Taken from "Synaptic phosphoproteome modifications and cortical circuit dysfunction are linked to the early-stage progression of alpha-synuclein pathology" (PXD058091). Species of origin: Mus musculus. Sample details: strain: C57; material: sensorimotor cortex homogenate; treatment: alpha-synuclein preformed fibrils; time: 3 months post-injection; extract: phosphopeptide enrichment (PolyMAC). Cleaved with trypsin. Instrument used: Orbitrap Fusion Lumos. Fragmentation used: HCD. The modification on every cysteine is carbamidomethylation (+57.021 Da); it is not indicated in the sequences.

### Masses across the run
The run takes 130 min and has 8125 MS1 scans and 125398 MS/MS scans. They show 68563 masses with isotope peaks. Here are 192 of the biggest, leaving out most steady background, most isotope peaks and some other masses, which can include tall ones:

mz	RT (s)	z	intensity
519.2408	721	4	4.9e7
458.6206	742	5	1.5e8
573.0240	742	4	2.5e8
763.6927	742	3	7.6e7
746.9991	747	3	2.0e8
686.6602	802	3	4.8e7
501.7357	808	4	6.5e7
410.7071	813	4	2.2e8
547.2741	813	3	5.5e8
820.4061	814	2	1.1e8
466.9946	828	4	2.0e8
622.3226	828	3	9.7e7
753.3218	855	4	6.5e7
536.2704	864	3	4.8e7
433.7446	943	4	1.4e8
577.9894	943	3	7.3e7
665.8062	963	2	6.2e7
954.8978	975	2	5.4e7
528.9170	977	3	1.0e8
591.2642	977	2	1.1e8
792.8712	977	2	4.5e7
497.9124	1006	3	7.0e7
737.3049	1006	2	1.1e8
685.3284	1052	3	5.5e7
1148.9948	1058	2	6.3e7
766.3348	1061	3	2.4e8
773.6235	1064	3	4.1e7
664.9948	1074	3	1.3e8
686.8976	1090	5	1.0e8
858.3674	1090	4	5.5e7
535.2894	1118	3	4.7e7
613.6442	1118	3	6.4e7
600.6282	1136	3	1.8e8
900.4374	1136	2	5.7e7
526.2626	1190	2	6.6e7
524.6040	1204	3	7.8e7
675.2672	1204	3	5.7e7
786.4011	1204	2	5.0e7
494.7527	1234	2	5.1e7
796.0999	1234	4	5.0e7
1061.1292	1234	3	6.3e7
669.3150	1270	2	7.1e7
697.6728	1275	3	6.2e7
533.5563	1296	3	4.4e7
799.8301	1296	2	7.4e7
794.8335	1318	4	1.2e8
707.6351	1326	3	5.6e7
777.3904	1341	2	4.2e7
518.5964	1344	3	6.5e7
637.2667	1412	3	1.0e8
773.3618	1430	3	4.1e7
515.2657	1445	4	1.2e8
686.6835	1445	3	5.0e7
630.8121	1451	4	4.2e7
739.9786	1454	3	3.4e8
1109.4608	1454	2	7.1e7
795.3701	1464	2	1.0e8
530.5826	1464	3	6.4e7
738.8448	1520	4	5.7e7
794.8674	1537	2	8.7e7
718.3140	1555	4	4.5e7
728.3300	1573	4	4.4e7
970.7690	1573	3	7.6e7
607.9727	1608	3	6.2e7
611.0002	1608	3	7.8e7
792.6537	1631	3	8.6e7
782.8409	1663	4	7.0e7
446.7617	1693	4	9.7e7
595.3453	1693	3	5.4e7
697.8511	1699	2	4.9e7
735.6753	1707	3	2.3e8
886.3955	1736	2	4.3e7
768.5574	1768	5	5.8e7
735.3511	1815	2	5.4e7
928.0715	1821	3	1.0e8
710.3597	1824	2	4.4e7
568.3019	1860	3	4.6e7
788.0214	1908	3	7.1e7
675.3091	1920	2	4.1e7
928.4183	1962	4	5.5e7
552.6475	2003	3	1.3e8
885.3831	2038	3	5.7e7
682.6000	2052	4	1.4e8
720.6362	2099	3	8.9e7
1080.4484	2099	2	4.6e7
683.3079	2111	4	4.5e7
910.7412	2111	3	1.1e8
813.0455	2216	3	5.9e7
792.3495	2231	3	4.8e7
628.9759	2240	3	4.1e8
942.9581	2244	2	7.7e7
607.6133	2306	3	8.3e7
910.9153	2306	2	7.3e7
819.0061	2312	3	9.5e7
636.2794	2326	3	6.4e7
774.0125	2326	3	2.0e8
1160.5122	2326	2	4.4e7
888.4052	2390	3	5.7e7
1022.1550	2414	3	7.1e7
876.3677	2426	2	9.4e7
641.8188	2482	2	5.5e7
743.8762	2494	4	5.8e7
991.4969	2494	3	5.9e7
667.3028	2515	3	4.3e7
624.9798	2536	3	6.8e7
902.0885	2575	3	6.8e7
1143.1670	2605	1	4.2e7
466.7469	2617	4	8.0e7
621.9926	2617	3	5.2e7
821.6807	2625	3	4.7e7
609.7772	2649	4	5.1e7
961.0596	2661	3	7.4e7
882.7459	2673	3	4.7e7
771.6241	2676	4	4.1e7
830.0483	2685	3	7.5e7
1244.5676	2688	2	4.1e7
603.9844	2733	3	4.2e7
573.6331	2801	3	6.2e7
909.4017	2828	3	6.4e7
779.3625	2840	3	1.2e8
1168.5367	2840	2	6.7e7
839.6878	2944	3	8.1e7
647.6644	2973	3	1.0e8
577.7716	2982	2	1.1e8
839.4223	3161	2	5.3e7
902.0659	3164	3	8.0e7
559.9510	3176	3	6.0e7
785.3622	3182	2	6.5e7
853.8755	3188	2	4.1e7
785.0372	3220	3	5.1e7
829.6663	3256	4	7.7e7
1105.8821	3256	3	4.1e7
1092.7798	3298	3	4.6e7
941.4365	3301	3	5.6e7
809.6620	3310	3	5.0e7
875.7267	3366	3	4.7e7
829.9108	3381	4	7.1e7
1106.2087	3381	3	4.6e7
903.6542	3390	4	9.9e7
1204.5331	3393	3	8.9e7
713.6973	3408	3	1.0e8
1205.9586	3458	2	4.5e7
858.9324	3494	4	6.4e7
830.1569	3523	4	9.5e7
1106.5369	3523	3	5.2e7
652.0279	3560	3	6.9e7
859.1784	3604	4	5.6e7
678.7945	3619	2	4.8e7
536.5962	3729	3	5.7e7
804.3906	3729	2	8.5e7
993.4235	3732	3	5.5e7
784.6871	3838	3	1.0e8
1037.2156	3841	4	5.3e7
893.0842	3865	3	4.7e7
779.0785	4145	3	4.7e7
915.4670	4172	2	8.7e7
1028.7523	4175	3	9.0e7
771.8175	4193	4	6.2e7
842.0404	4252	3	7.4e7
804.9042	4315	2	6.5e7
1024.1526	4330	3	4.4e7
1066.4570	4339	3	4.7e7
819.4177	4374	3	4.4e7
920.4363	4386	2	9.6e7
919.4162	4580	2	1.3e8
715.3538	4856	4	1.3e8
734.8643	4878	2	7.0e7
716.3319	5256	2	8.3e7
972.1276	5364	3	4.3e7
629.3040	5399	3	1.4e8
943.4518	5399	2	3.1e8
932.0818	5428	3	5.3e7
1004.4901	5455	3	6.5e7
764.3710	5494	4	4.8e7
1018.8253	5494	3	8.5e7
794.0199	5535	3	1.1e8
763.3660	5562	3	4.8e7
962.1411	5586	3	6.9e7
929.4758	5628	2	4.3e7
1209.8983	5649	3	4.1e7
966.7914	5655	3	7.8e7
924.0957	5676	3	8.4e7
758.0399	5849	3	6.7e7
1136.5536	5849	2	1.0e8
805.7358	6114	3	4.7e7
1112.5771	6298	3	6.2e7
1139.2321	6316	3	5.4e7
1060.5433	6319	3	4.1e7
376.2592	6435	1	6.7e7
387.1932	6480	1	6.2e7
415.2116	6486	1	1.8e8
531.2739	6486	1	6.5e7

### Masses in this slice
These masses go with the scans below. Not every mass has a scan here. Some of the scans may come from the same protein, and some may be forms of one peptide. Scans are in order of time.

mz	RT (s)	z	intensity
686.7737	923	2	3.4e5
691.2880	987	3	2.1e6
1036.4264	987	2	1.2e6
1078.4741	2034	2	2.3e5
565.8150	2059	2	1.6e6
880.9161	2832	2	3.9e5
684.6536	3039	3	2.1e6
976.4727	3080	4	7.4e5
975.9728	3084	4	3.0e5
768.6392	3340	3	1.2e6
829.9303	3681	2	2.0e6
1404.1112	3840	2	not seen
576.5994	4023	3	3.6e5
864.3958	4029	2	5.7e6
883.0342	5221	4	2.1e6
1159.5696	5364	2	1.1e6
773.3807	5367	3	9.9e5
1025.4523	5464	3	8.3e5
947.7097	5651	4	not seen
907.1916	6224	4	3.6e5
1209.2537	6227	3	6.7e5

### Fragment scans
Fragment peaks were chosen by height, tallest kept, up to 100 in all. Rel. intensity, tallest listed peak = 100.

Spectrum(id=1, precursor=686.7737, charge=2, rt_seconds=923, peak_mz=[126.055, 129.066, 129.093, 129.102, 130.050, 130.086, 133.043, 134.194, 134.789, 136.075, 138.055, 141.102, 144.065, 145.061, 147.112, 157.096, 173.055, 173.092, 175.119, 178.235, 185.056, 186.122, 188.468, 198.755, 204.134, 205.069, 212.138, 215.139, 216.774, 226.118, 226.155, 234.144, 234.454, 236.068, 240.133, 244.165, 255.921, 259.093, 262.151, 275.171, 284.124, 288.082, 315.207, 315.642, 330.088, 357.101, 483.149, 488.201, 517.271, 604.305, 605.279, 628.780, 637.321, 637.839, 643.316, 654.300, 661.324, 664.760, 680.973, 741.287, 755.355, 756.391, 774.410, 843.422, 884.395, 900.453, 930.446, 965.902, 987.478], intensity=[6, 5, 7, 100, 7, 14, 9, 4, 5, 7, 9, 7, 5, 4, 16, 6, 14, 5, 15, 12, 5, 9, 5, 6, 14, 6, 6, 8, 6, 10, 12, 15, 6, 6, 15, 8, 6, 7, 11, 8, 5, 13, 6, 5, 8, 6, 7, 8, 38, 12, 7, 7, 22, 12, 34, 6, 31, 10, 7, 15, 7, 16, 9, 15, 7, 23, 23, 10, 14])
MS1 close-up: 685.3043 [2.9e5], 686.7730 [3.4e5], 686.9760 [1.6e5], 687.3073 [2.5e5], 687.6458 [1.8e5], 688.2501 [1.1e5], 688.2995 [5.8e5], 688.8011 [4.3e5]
Proposed sequence: DGDSGS[+79.9663]LGSPSASR (prob. 0.85) or DGDSGSLGS[+79.9663]PSASR (prob. 0.10)
The site of the modification is ambiguous.
Annotated peaks (best match): [(175.119, "y1+"), (262.151, "y2+"), (517.271, "y5+"), (604.305, "y6+"), (661.324, "y7+"), (774.410, "y8+"), (173.055, "b2+"), (288.082, "b3+"), (643.316, "y7-H2O+"), (756.391, "y8-H2O+"), (843.422, "y9-H3PO4+"), (900.453, "y10-H3PO4+"), (987.478, "y11-H3PO4+"), (357.101, "b4-H2O+"), (145.061, "a2+")]

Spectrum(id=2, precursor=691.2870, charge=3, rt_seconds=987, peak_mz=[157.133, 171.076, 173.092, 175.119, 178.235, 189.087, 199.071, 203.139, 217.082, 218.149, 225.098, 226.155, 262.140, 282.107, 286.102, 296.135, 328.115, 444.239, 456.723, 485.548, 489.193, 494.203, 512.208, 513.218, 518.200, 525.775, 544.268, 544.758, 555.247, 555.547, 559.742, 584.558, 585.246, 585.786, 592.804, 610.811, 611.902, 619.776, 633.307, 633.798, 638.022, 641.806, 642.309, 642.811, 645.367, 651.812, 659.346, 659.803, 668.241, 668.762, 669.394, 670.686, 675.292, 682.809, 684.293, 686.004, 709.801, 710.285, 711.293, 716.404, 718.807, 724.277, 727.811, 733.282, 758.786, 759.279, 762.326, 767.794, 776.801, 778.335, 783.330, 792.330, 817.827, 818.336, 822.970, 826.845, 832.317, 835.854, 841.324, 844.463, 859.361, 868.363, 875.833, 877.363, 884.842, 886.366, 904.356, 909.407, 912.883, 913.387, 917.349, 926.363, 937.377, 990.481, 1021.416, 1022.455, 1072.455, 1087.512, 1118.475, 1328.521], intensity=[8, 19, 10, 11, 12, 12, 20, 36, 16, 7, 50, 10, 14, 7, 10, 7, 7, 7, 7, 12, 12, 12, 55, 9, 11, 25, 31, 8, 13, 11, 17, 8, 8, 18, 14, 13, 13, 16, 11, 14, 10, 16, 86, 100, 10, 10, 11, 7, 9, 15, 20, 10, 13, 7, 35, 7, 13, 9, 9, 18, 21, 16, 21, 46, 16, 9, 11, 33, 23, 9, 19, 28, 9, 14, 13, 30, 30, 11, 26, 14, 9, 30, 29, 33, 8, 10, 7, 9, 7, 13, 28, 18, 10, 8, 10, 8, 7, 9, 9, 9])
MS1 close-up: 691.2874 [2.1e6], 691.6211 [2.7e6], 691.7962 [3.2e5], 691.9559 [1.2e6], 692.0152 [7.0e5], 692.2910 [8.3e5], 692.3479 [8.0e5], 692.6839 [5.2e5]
Proposed sequence: HSATDKRDS[+79.9663]EEESESTAL (prob. 0.95)
Annotated peaks: [(203.139, "y2+"), (225.098, "b2+"), (296.135, "b3+"), (512.208, "b5+"), (668.762, "b11++"), (733.282, "b12++"), (776.801, "b13++"), (841.324, "b14++"), (884.842, "b15++"), (494.203, "b5-H2O+"), (555.247, "b10-H3PO4++"), (619.776, "b11-H3PO4++"), (684.293, "b12-H3PO4++"), (724.277, "b12-H2O++"), (727.811, "b13-H3PO4++"), (767.794, "b13-H2O++"), (792.330, "b14-H3PO4++"), (832.317, "b14-H2O++"), (835.854, "b15-H3PO4++"), (875.833, "b15-H2O++"), (886.366, "b16-H3PO4++"), (926.363, "b16-H2O++")]

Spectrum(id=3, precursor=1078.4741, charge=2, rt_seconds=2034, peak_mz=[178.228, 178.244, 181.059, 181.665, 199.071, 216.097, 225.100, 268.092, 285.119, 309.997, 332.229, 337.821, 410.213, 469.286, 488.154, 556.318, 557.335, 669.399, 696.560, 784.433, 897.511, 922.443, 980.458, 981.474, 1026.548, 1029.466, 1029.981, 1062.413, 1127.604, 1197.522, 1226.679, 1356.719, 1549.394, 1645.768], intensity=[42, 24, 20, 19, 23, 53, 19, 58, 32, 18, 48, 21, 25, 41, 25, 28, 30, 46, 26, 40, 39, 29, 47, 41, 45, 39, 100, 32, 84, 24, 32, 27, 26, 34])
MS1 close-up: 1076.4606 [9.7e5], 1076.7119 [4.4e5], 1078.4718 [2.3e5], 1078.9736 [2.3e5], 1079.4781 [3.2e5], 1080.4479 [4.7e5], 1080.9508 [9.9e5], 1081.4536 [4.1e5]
Proposed sequence: SQS[+79.9663]ESSDEVTELDLSHGKK (prob. 0.55) or SQSESS[+79.9663]DEVTELDLSHGKK (prob. 0.25) or SQSES[+79.9663]SDEVTELDLSHGKK (prob. 0.20)
The site of the modification is ambiguous.
Annotated peaks (best match): [(332.229, "y3+"), (469.286, "y4+"), (556.318, "y5+"), (669.399, "y6+"), (784.433, "y7+"), (897.511, "y8+"), (1026.548, "y9+"), (1127.604, "y10+"), (1226.679, "y11+"), (216.097, "b2+"), (199.071, "b2-NH3+"), (285.119, "b3-H3PO4+"), (1029.466, "precursor-H3PO4++"), (410.213, "internal-SHGK")]

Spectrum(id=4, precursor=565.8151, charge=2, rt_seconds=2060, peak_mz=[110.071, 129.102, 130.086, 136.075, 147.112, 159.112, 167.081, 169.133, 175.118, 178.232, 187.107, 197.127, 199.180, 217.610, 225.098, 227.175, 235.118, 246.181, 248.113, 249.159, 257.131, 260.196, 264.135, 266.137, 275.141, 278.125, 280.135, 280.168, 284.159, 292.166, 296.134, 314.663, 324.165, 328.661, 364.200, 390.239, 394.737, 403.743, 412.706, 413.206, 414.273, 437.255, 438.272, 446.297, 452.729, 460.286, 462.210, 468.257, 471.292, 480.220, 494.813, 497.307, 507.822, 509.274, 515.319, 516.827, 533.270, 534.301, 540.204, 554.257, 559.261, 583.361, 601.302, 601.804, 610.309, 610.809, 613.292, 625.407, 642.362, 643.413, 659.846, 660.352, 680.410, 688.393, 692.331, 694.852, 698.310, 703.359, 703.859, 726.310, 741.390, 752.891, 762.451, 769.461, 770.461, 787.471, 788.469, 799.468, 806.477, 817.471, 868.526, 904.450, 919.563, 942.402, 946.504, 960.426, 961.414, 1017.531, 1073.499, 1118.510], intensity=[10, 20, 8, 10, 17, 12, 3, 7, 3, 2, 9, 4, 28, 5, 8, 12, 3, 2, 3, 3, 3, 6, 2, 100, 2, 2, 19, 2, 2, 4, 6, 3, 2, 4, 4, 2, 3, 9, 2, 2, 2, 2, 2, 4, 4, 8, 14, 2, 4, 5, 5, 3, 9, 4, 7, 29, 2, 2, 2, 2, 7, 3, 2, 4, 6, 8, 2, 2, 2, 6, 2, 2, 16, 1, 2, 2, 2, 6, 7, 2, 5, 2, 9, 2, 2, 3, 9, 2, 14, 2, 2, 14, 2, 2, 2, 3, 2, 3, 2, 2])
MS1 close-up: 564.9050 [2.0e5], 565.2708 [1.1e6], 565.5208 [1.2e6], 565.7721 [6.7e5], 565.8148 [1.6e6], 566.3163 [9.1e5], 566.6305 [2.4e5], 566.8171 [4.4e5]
Proposed sequence: LLYKTS[+79.9663]VVK (prob. 0.80) or LLYKT[+79.9663]SVVK (prob. 0.15)
The site of the modification is ambiguous.
Annotated peaks (best match): [(147.112, "y1+"), (246.181, "y2+"), (613.292, "y5+"), (741.390, "y6+"), (904.450, "y7+"), (452.729, "y7++"), (1017.531, "y8+"), (509.274, "y8++"), (227.175, "b2+"), (390.239, "b3+"), (129.102, "y1-H2O+"), (130.086, "y1-NH3+"), (414.273, "y4-H3PO4+"), (248.113, "y4-NH3++"), (515.319, "y5-H3PO4+"), (643.413, "y6-H3PO4+"), (806.477, "y7-H3PO4+"), (403.743, "y7-H3PO4++"), (919.563, "y8-H3PO4+"), (460.286, "y8-H3PO4++"), (688.393, "b6-H3PO4+"), (787.471, "b7-H3PO4+"), (199.180, "a2+"), (516.827, "precursor-H3PO4++"), (136.075, "imm Y")]

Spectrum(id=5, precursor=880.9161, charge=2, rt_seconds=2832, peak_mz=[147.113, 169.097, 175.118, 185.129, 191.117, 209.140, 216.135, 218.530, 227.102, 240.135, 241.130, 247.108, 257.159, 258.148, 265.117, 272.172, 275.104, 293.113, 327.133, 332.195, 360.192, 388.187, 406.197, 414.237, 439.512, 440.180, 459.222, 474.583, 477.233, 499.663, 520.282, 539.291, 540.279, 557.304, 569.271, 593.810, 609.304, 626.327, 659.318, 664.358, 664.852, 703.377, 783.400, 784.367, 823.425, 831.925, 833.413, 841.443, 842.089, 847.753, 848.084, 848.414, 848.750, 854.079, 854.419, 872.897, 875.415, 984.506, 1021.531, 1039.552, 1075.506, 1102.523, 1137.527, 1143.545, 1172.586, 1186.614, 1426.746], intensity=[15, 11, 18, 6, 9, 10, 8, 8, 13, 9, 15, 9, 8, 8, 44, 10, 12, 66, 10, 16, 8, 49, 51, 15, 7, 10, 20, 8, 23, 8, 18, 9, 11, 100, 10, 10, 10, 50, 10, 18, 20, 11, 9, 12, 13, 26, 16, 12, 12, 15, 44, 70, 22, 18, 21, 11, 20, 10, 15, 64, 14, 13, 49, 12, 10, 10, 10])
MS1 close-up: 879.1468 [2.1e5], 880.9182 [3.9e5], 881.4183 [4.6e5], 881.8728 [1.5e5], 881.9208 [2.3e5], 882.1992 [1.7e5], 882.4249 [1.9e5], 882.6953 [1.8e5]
Proposed sequence: EYLAFPTSKS[+79.9663]PGAGQK (prob. 0.95)
Annotated peaks: [(147.113, "y1+"), (332.195, "y3+"), (557.304, "y6+"), (1137.527, "y11+"), (569.271, "y11++"), (293.113, "b2+"), (406.197, "b3+"), (477.233, "b4+"), (257.159, "y2-H2O+"), (258.148, "y2-NH3+"), (540.279, "y6-NH3+"), (626.327, "y7-H3PO4+"), (1039.552, "y11-H3PO4+"), (520.282, "y11-H3PO4++"), (1186.614, "y12-H3PO4+"), (593.810, "y12-H3PO4++"), (275.104, "b2-H2O+"), (388.187, "b3-H2O+"), (459.222, "b4-H2O+"), (265.117, "a2+"), (831.925, "precursor-H3PO4++"), (185.129, "internal-LA"), (216.135, "internal-SK"), (414.237, "internal-PTSK")]

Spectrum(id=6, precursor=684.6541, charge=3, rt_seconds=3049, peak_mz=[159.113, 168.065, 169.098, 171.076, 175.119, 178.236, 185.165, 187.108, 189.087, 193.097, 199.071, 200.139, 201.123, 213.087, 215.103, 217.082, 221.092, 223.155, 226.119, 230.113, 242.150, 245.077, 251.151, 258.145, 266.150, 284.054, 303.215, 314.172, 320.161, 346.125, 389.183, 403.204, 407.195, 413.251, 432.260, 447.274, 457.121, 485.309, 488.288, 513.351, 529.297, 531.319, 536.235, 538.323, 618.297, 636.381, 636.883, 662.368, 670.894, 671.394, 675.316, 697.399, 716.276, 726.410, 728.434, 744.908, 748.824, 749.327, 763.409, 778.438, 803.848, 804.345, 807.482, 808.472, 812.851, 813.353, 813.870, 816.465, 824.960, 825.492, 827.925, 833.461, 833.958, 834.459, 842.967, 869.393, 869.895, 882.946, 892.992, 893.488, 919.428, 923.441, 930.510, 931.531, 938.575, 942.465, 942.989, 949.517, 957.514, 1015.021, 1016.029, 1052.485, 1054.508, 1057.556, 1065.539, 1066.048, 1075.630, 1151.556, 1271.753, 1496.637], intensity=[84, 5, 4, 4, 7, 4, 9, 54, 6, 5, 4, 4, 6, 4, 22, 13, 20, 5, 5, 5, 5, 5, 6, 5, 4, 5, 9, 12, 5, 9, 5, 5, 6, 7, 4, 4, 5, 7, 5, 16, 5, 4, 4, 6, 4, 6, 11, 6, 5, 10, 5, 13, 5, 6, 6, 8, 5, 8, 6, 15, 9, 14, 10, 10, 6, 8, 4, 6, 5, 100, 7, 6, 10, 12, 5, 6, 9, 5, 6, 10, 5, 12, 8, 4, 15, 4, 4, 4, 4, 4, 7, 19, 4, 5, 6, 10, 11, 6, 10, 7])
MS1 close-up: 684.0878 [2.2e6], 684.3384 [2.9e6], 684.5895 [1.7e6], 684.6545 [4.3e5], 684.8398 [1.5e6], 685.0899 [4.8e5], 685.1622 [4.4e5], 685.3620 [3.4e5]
Proposed sequence: DVVIQDDDVECTMVEKR selected as M+1 (prob. 0.90)
Annotated peaks: [(175.119, "y1+"), (303.215, "y2+"), (432.260, "y3+"), (531.319, "y4+"), (662.368, "y5+"), (763.409, "y6+"), (923.441, "y7+"), (1052.485, "y8+"), (1151.556, "y9+"), (1496.637, "y12+"), (748.824, "y12++"), (812.851, "y13++"), (869.393, "y14++"), (215.103, "b2+"), (314.172, "b3+"), (803.848, "y13-H2O++"), (804.345, "y13-NH3++"), (187.108, "a2+"), (749.327, "y12++ iso1"), (813.353, "y13++ iso1"), (869.895, "y14++ iso1")]

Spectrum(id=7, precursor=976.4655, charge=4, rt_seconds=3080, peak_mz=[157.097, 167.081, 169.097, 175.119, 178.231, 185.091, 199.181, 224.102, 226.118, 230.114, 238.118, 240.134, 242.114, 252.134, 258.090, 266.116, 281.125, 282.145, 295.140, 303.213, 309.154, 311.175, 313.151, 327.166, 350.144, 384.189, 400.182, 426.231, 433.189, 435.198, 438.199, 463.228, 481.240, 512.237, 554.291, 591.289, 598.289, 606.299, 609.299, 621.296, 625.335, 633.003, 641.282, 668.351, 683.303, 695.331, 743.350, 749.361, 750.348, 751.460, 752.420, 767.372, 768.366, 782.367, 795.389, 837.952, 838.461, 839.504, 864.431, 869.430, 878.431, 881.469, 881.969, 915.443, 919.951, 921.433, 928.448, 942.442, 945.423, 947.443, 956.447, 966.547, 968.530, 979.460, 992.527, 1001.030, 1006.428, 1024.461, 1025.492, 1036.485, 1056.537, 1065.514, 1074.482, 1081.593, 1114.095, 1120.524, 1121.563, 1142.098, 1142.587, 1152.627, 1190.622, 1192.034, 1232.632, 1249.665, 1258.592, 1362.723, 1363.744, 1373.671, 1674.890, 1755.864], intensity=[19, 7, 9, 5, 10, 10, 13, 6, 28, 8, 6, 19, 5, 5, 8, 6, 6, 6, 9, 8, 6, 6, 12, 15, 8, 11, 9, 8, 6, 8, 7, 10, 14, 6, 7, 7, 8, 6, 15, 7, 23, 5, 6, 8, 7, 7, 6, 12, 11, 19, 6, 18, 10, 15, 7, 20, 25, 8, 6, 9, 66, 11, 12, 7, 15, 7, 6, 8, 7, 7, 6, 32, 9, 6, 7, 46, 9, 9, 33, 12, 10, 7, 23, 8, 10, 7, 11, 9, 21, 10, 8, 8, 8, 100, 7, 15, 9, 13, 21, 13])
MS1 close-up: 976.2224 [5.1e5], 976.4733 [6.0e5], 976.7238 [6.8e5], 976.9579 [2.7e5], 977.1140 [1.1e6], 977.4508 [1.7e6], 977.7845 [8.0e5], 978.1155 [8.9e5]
Proposed sequence: GSPGS[+79.9663]IQGTPCPGTQLGPQ[+0.9840]PAASPSQLPADQSPHTLRK selected as M+1 (prob. 0.45) or GS[+79.9663]PGSIQGTPCPGTQLGPQPAASPSQLPADQSPHTLRK selected as M+2 (prob. 0.20) or GSPGS[+79.9663]IQGTPCPGTQLGPQPAASPSQLPADQSPHTLRK selected as M+2 (prob. 0.10) or GSPGS[+79.9663]IQGTPCPGTQ[+0.9840]LGPQPAASPSQLPADQSPHTLRK selected as M+1 (prob. 0.10)
Annotated peaks (best match): [(303.213, "y2+"), (751.460, "y6+"), (966.547, "y8+"), (1152.627, "y10+"), (1249.665, "y11+"), (625.335, "y11++"), (1674.890, "y15+"), (837.952, "y15++"), (881.469, "y16++"), (1001.030, "y19++"), (1142.587, "y22++"), (242.114, "b3+"), (1232.632, "y11-NH3+"), (992.527, "y19-NH3++"), (1056.537, "y20-H2O++"), (1190.622, "y23-NH3++"), (224.102, "b3-H2O+"), (281.125, "b4-H2O+"), (481.240, "b6-H3PO4+"), (609.299, "b7-H3PO4+"), (767.372, "b9-H3PO4+"), (864.431, "b10-H3PO4+"), (1024.461, "b11-H3PO4+"), (230.114, "internal-AAS"), (240.134, "internal-PAA"), (295.140, "internal-PSQ-H2O"), (313.151, "internal-PSQ"), (327.166, "internal-PAAS"), (384.189, "internal-QGTP"), (400.182, "internal-SPSQ"), (554.291, "internal-PGTQLG"), (838.461, "y15++ iso1"), (881.969, "y16++ iso1")]

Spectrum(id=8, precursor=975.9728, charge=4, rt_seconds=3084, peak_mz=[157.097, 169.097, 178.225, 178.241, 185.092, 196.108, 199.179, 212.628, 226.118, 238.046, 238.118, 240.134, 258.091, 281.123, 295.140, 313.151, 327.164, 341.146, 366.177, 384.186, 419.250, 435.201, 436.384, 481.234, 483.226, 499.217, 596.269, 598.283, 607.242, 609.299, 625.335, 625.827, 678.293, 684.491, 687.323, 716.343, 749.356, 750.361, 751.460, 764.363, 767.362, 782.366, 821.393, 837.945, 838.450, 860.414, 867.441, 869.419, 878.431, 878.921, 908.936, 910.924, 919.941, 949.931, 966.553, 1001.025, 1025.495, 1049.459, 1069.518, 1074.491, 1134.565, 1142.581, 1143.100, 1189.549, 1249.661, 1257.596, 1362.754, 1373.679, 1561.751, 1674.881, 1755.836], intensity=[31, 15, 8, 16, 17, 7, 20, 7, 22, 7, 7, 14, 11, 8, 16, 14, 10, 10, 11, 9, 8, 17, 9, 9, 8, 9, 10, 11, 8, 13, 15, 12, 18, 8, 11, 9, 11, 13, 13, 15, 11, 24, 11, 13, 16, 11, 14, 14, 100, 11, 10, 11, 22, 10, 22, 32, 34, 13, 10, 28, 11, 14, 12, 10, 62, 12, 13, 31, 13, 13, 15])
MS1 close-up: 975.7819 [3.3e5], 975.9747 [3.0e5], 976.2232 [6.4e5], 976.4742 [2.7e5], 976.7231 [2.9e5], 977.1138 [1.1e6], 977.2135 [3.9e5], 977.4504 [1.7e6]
Proposed sequence: GS[+79.9663]PGSIQGTPCPGTQLGPQPAASPSQLPADQSPHTLRK (prob. 0.60) or GSPGS[+79.9663]IQGTPCPGTQLGPQPAASPSQLPADQSPHTLRK (prob. 0.20) or GSPGSIQGT[+79.9663]PCPGTQLGPQPAASPSQLPADQSPHTLRK (prob. 0.05)
The site of the modification is ambiguous.
Annotated peaks (best match): [(751.460, "y6+"), (966.553, "y8+"), (1249.661, "y11+"), (625.335, "y11++"), (1362.754, "y12+"), (1674.881, "y15+"), (837.945, "y15++"), (1001.025, "y19++"), (281.123, "b4-H3PO4+"), (481.234, "b6-H3PO4+"), (609.299, "b7-H3PO4+"), (767.362, "b9-H3PO4+"), (240.134, "internal-PAA"), (295.140, "internal-PSQ-H2O"), (313.151, "internal-PSQ"), (327.164, "internal-PAAS"), (384.186, "internal-QGTP"), (499.217, "internal-PADQS"), (596.269, "internal-PADQSP"), (838.450, "y15++ iso1")]

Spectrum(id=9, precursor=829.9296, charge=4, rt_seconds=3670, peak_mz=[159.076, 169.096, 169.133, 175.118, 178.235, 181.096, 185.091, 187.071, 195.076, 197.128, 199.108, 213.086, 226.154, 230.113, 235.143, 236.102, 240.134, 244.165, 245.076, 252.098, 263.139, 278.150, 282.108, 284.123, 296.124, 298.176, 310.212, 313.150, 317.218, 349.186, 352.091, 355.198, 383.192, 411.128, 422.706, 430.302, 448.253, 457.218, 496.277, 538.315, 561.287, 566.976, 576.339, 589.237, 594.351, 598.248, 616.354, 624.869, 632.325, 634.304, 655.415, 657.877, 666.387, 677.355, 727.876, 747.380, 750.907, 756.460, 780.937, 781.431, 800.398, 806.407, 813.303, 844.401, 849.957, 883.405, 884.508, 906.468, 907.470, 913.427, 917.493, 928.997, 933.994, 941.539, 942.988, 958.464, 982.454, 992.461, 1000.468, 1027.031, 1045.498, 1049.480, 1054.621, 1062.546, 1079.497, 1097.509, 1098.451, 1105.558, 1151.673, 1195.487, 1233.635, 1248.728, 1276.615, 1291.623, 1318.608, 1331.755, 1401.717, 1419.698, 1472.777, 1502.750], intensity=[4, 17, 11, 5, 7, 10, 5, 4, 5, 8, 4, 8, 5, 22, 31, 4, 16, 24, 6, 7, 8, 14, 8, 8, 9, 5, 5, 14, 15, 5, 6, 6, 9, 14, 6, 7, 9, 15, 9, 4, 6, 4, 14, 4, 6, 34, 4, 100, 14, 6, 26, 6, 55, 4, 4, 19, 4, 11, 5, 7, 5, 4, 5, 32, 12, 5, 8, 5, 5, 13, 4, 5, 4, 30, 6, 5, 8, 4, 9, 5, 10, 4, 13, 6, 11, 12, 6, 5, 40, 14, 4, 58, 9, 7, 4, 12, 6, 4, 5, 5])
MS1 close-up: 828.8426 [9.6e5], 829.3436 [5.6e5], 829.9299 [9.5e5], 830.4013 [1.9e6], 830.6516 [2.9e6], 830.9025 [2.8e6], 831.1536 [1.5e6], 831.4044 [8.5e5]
Proposed sequence: QPQIT[+79.9663]M[+15.9949]IPPSAQPPRTQTPPLGQTPQLGLK (prob. 0.35) or QPQITM[+15.9949]IPPSAQPPRTQT[+79.9663]PPLGQTPQLGLK (prob. 0.35) or QPQITM[+15.9949]IPPSAQPPRT[+79.9663]QTPPLGQTPQLGLK (prob. 0.10)
The site of the modification is ambiguous.
Annotated peaks (best match): [(317.218, "y3+"), (430.302, "y4+"), (655.415, "y6+"), (756.460, "y7+"), (884.508, "y8+"), (941.539, "y9+"), (1054.621, "y10+"), (1151.673, "y11+"), (576.339, "y11++"), (1248.728, "y12+"), (624.869, "y12++"), (616.354, "y12-NH3++"), (1331.755, "y13-H2O+"), (666.387, "y13-H2O++"), (780.937, "y15-H2O++"), (781.431, "y15-NH3++"), (907.470, "b8-H3PO4+")]

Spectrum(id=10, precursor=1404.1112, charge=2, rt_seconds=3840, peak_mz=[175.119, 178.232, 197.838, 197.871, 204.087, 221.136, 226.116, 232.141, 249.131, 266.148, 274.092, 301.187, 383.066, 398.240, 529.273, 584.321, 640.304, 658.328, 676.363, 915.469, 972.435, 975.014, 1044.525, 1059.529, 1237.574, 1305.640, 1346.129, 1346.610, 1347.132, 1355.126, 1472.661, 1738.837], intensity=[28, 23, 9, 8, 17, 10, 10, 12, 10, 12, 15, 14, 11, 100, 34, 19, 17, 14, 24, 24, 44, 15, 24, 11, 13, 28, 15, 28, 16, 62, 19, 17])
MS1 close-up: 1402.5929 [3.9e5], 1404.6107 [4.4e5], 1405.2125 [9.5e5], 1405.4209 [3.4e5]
Proposed sequence: NKDGKDQGEPVS[+79.9663]PSEDEPFSWPGPK (prob. 0.90)
Annotated peaks: [(301.187, "y3+"), (398.240, "y4+"), (584.321, "y5+"), (915.469, "y8+"), (1044.525, "y9+"), (1472.661, "y13+"), (658.328, "b6+"), (972.435, "b9+"), (226.116, "b2-NH3+"), (640.304, "b6-H2O+"), (1237.574, "b12-H3PO4+"), (1355.126, "precursor-H3PO4++")]

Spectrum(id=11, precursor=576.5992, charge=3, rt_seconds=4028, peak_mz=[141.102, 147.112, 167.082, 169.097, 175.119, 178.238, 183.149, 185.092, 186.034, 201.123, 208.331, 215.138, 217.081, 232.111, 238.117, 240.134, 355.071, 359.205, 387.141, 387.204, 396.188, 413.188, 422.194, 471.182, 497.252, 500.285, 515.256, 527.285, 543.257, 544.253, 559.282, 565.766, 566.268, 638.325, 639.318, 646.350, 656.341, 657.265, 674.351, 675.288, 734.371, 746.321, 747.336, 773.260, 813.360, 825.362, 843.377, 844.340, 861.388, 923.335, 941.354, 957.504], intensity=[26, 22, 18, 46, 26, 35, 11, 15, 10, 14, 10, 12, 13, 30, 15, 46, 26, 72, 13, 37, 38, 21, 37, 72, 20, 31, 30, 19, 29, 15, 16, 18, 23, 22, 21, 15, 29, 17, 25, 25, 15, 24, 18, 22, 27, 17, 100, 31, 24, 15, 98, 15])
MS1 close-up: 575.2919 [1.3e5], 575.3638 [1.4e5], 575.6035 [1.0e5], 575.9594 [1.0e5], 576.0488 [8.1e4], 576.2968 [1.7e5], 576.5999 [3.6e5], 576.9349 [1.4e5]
Proposed sequence: LSSPAAFLPACSS[+79.9663]PSR (prob. 0.90) or LSSPAAFLPACS[+79.9663]SPSR (prob. 0.10)
The site of the modification is ambiguous.
Annotated peaks (best match): [(175.119, "y1+"), (359.205, "y3+"), (773.260, "y6+"), (387.141, "y6++"), (941.354, "y8+"), (471.182, "y8++"), (201.123, "b2+"), (527.285, "b6+"), (674.351, "b7+"), (515.256, "y5-H3PO4+"), (675.288, "y6-H3PO4+"), (746.321, "y7-H3PO4+"), (843.377, "y8-H3PO4+"), (923.335, "y8-H2O+"), (422.194, "y8-H3PO4++"), (656.341, "b7-H2O+"), (141.102, "internal-PA-CO"), (167.082, "internal-SP-H2O"), (169.097, "internal-PA"), (185.092, "internal-SP"), (240.134, "internal-PAA"), (387.204, "internal-PAAF"), (500.285, "internal-PAAFL")]

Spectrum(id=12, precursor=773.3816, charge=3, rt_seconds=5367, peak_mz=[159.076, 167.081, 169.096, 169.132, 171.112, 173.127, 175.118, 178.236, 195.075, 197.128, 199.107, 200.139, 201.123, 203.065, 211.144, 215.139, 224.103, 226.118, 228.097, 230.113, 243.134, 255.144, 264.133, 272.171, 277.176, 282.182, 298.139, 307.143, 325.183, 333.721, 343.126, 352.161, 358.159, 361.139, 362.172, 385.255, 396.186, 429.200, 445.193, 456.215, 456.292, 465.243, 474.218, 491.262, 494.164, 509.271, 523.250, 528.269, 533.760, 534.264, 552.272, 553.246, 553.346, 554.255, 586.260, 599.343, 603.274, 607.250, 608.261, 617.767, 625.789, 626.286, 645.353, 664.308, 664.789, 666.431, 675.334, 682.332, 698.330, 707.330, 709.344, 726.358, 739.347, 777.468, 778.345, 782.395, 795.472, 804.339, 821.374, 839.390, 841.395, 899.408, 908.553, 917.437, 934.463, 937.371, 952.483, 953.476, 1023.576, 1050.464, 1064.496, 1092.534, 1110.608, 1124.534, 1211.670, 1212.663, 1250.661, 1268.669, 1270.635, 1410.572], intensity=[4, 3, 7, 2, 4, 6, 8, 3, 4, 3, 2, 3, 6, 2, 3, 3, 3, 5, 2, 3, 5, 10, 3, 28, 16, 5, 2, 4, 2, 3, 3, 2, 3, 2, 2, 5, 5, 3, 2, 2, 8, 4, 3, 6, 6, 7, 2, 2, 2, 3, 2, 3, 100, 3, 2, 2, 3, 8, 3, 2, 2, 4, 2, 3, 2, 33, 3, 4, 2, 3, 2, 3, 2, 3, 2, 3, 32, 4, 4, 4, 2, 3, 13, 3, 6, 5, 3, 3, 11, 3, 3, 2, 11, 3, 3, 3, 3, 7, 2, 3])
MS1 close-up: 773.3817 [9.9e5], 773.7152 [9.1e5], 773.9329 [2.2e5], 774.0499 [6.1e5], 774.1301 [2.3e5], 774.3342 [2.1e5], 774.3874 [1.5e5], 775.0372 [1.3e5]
Proposed sequence: TS[+79.9663]PQLSENLGTSDLELPAIPR (prob. 0.85) or T[+79.9663]SPQLSENLGTSDLELPAIPR (prob. 0.15)
The site of the modification is ambiguous.
Annotated peaks (best match): [(175.118, "y1+"), (272.171, "y2+"), (385.255, "y3+"), (456.292, "y4+"), (553.346, "y5+"), (277.176, "y5++"), (666.431, "y6+"), (333.721, "y6++"), (795.472, "y7+"), (908.553, "y8+"), (1023.576, "y9+"), (1110.608, "y10+"), (1211.670, "y11+"), (1268.669, "y12+"), (494.164, "b4+"), (607.250, "b5+"), (937.371, "b8+"), (1050.464, "b9+"), (1410.572, "b13+"), (255.144, "y2-NH3+"), (777.468, "y7-H2O+"), (1250.661, "y12-H2O+"), (396.186, "b4-H3PO4+"), (509.271, "b5-H3PO4+"), (839.390, "b8-H3PO4+"), (952.483, "b9-H3PO4+"), (159.076, "internal-GT"), (169.096, "internal-PA"), (171.112, "internal-LG"), (173.127, "internal-LS-CO"), (201.123, "internal-LS"), (203.065, "internal-SD"), (211.144, "internal-LP"), (215.139, "internal-LE-CO"), (226.118, "internal-PQ"), (243.134, "internal-LE"), (282.182, "internal-LPA"), (358.159, "internal-DLE"), (445.193, "internal-SDLE"), (1212.663, "y11+ iso1")]

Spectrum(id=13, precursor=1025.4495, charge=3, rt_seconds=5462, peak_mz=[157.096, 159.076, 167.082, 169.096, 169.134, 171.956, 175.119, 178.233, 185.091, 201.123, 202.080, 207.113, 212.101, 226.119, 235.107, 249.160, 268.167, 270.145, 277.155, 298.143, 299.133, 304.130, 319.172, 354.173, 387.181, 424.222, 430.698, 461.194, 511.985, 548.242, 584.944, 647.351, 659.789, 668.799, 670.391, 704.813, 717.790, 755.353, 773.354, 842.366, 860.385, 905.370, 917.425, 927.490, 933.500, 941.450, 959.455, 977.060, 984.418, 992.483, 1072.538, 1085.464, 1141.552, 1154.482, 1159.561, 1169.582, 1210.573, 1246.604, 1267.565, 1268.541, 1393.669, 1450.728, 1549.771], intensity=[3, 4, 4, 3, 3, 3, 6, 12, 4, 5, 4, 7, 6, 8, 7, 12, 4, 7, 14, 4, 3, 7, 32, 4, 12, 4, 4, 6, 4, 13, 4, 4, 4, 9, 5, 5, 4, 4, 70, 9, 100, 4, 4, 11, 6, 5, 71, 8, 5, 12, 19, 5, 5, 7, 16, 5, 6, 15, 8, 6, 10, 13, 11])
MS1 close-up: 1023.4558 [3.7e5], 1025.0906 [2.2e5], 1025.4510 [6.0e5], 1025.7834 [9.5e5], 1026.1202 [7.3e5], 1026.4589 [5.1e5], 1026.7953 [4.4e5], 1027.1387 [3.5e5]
Proposed sequence: IYIDS[+79.9663]PTNTS[+79.9663]ISAASFSSLVSPQGGDGSR (prob. 0.40) or IYIDS[+79.9663]PTNTSISAAS[+79.9663]FSSLVSPQGGDGSR (prob. 0.25) or IYIDS[+79.9663]PTNTSIS[+79.9663]AASFSSLVSPQGGDGSR (prob. 0.10) or IYIDS[+79.9663]PTNT[+79.9663]SISAASFSSLVSPQGGDGSR (prob. 0.10)
The site of the modification is ambiguous.
Annotated peaks (best match): [(175.119, "y1+"), (319.172, "y3+"), (548.242, "y6+"), (773.354, "y8+"), (387.181, "y8++"), (860.385, "y9+"), (430.698, "y9++"), (959.455, "y10+"), (1072.538, "y11+"), (1159.561, "y12+"), (1246.604, "y13+"), (1393.669, "y14+"), (277.155, "b2+"), (1085.464, "b9+"), (941.450, "y10-H2O+"), (1141.552, "y12-H2O+"), (1154.482, "b10-H3PO4+"), (1267.565, "b11-H3PO4+"), (249.160, "a2+"), (157.096, "internal-SP-CO"), (159.076, "internal-SA"), (167.082, "internal-SP-H2O"), (185.091, "internal-SP"), (201.123, "internal-IS"), (207.113, "internal-SF-CO"), (226.119, "internal-PQ"), (235.107, "internal-SF")]

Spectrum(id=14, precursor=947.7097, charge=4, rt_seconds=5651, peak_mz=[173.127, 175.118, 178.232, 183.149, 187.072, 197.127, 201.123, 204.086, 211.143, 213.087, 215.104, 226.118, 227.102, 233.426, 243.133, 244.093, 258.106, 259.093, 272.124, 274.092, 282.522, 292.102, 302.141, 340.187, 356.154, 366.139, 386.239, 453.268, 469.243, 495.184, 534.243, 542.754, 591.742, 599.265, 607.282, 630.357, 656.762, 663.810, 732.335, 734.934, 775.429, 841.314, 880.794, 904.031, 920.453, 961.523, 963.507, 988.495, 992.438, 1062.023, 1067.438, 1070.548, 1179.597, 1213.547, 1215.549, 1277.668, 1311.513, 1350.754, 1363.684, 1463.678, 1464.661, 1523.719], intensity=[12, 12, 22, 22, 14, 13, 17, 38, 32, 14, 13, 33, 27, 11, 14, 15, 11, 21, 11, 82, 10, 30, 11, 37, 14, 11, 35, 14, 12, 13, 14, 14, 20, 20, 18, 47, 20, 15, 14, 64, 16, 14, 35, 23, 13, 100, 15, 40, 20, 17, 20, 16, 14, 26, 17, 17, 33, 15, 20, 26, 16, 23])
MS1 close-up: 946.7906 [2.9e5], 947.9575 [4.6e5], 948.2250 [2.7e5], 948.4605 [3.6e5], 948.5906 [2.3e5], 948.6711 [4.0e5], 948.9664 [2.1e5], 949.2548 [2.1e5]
Proposed sequence: SLQRAS[+79.9663]TDNEELLQFPLELCSDSLPPHPFPAAK (prob. 0.40) or S[+79.9663]LQRASTDNEELLQFPLELCSDSLPPHPFPAAK (prob. 0.25) or SLQRAST[+79.9663]DNEELLQFPLELCSDSLPPHPFPAAK (prob. 0.20)
The site of the modification is ambiguous.
Annotated peaks (best match): [(386.239, "y4+"), (630.357, "y6+"), (961.523, "y9+"), (1363.684, "y13+"), (1523.719, "y14+"), (988.495, "y18++"), (1062.023, "y19++"), (201.123, "b2+"), (591.742, "b10++"), (1311.513, "b11+"), (542.754, "b10-H3PO4++"), (1213.547, "b11-H3PO4+"), (607.282, "b11-H3PO4++"), (663.810, "b12-H3PO4++"), (173.127, "a2+"), (340.187, "internal-PLE"), (453.268, "internal-PLEL")]

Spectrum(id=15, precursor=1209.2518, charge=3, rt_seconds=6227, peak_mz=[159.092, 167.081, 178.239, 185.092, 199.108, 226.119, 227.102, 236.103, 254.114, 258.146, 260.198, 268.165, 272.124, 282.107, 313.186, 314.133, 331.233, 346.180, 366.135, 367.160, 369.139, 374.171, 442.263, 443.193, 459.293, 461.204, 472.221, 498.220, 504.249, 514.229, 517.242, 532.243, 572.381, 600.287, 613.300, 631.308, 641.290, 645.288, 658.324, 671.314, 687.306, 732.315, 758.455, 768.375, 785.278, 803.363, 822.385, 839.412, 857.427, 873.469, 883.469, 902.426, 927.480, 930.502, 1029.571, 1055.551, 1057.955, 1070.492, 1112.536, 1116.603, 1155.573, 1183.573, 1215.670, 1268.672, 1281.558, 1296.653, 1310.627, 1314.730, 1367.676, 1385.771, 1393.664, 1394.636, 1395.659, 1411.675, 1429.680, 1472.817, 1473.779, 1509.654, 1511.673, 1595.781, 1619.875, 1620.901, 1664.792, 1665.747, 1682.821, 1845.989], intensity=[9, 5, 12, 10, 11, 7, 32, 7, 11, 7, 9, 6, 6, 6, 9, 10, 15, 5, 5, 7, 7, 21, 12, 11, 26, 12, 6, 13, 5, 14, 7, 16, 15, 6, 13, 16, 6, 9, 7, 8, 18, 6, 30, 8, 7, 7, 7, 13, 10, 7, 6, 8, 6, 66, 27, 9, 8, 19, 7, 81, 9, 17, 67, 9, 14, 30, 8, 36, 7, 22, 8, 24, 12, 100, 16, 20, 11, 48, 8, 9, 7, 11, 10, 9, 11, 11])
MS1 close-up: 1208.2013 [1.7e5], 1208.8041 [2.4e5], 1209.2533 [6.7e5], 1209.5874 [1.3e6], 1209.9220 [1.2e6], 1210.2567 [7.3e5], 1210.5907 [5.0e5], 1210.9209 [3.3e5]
Proposed sequence: TGS[+79.9663]ESSRPNTALLDPSSPEFSAVVSVGDWLQAIK (prob. 0.35) or TGSES[+79.9663]SRPNTALLDPSSPEFSAVVSVGDWLQAIK (prob. 0.30) or T[+79.9663]GSESSRPNTALLDPSSPEFSAVVSVGDWLQAIK (prob. 0.20) or TGSESS[+79.9663]RPNTALLDPSSPEFSAVVSVGDWLQAIK (prob. 0.15)
The site of the modification is ambiguous.
Annotated peaks (best match): [(260.198, "y2+"), (331.233, "y3+"), (459.293, "y4+"), (572.381, "y5+"), (758.455, "y6+"), (873.469, "y7+"), (930.502, "y8+"), (1029.571, "y9+"), (1116.603, "y10+"), (1215.670, "y11+"), (1314.730, "y12+"), (1385.771, "y13+"), (1472.817, "y14+"), (1619.875, "y15+"), (1845.989, "y17+"), (785.278, "b7+"), (1281.558, "b12+"), (1394.636, "b13+"), (1509.654, "b14+"), (442.263, "y4-NH3+"), (687.306, "b7-H3PO4+"), (1070.492, "b11-H3PO4+"), (1183.573, "b12-H3PO4+"), (1296.653, "b13-H3PO4+"), (1411.675, "b14-H3PO4+"), (1595.781, "b16-H3PO4+"), (1682.821, "b17-H3PO4+"), (167.081, "internal-PS-H2O"), (185.092, "internal-PS"), (199.108, "internal-PE-CO"), (227.102, "internal-PE"), (254.114, "internal-PSS-H2O"), (258.146, "internal-SAV"), (272.124, "internal-PSS"), (313.186, "internal-LQA"), (314.133, "internal-SPE"), (374.171, "internal-PEF"), (461.204, "internal-SPEF"), (472.221, "internal-GDWL"), (498.220, "internal-PSSPE"), (532.243, "internal-PEFSA"), (631.308, "internal-PEFSAV"), (645.288, "internal-PSSPEF"), (159.092, "imm W")]

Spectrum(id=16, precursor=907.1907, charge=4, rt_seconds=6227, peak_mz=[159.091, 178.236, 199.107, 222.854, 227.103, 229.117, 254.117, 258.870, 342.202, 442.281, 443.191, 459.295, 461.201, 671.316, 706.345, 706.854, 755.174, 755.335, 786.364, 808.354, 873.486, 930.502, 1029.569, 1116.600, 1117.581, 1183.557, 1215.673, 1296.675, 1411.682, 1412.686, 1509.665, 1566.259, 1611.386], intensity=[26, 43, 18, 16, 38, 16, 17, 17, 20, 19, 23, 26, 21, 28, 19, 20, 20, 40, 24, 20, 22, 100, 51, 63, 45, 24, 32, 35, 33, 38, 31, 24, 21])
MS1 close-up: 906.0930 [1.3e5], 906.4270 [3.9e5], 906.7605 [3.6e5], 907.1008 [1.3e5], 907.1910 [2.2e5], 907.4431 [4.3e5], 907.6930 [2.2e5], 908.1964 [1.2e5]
Proposed sequence: T[+79.9663]GSESSRPNTALLDPSSPEFSAVVSVGDWLQAIK (prob. 0.25) or TGSES[+79.9663]SRPNTALLDPSSPEFSAVVSVGDWLQAIK (prob. 0.20) or TGS[+79.9663]ESSRPNTALLDPSSPEFSAVVSVGDWLQAIK (prob. 0.20) or TGSESS[+79.9663]RPNTALLDPSSPEFSAVVSVGDWLQAIK (prob. 0.15)
The site of the modification is ambiguous.
Annotated peaks (best match): [(459.295, "y4+"), (873.486, "y7+"), (930.502, "y8+"), (1029.569, "y9+"), (1116.600, "y10+"), (1215.673, "y11+"), (1509.665, "b14+"), (755.335, "b14++"), (1183.557, "b12-H3PO4+"), (1296.675, "b13-H3PO4+"), (1411.682, "b14-H3PO4+"), (706.345, "b14-H3PO4++"), (199.107, "internal-PE-CO"), (227.103, "internal-PE"), (229.117, "internal-LD"), (342.202, "internal-LLD"), (461.201, "internal-SPEF"), (159.091, "imm W"), (1412.686, "b14-H3PO4+ iso1")]

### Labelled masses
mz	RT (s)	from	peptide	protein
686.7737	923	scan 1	DGDSGS[+79.9663]LGSPSASR (site uncertain)	Smpd3
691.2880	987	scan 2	HSATDKRDS[+79.9663]EEESESTAL	Arhgap44
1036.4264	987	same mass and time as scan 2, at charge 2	HSATDKRDS[+79.9663]EEESESTAL	Arhgap44
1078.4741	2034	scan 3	SQS[+79.9663]ESSDEVTELDLSHGKK (site uncertain)	C2cd5
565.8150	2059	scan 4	LLYKTS[+79.9663]VVK (site uncertain)	Smpd3
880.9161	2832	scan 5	EYLAFPTSKS[+79.9663]PGAGQK	Smpd3
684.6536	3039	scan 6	DVVIQDDDVECTMVEKR selected as M+1	Prkcb (or a close relative)
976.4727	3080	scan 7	GSPGS[+79.9663]IQGTPCPGTQLGPQ[+0.9840]PAASPSQLPADQSPHTLRK selected as M+1 (modification uncertain)	Arhgap44
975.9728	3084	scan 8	GS[+79.9663]PGSIQGTPCPGTQLGPQPAASPSQLPADQSPHTLRK (site uncertain)	Arhgap44
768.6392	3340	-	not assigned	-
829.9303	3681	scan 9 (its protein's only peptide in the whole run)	QPQIT[+79.9663]M[+15.9949]IPPSAQPPRTQTPPLGQTPQLGLK (site uncertain)	Eif4g2 (rests on one peptide)
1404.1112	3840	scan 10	NKDGKDQGEPVS[+79.9663]PSEDEPFSWPGPK	Arhgap21
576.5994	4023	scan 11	LSSPAAFLPACSS[+79.9663]PSR (site uncertain)	C2cd5
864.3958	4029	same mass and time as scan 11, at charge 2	LSSPAAFLPACSS[+79.9663]PSR (site uncertain)	C2cd5
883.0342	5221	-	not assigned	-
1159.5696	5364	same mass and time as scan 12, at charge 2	TS[+79.9663]PQLSENLGTSDLELPAIPR (site uncertain)	Arhgap21
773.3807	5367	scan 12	TS[+79.9663]PQLSENLGTSDLELPAIPR (site uncertain)	Arhgap21
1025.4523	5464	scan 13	IYIDS[+79.9663]PTNTS[+79.9663]ISAASFSSLVSPQGGDGSR (site uncertain)	Smpd3
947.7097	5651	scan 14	SLQRAS[+79.9663]TDNEELLQFPLELCSDSLPPHPFPAAK (site uncertain)	C2cd5
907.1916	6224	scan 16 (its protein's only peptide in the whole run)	T[+79.9663]GSESSRPNTALLDPSSPEFSAVVSVGDWLQAIK (only a guess)	Epha4, if the peptide is right (rests on one peptide)
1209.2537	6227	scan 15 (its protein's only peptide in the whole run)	TGS[+79.9663]ESSRPNTALLDPSSPEFSAVVSVGDWLQAIK (site uncertain)	Epha4 (rests on one peptide)

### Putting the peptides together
- Scans 1, 4, 5 and 13: 4 peptides of Sphingomyelin phosphodiesterase 3 (Smpd3, Q9JJY3). These scans cover residues 169-197, 284-297, 321-329 and 578-593 of its 655 residues.
- Scans 2, 7 and 8: 2 peptides of Rho GTPase-activating protein 44 (Arhgap44, Q5SSM3). These scans cover residues 605-642 and 797-814 of its 814 residues.
- Scans 3, 11 and 14: 3 peptides of C2 domain-containing protein 5 (C2cd5, Q7TPS5). These scans cover residues 248-263, 657-675 and 812-844 of its 1016 residues.
- Scans 10 and 12: 2 peptides of Rho GTPase-activating protein 21 (Arhgap21, Q6DFV3). These scans cover residues 31-55 and 686-706 of its 1945 residues.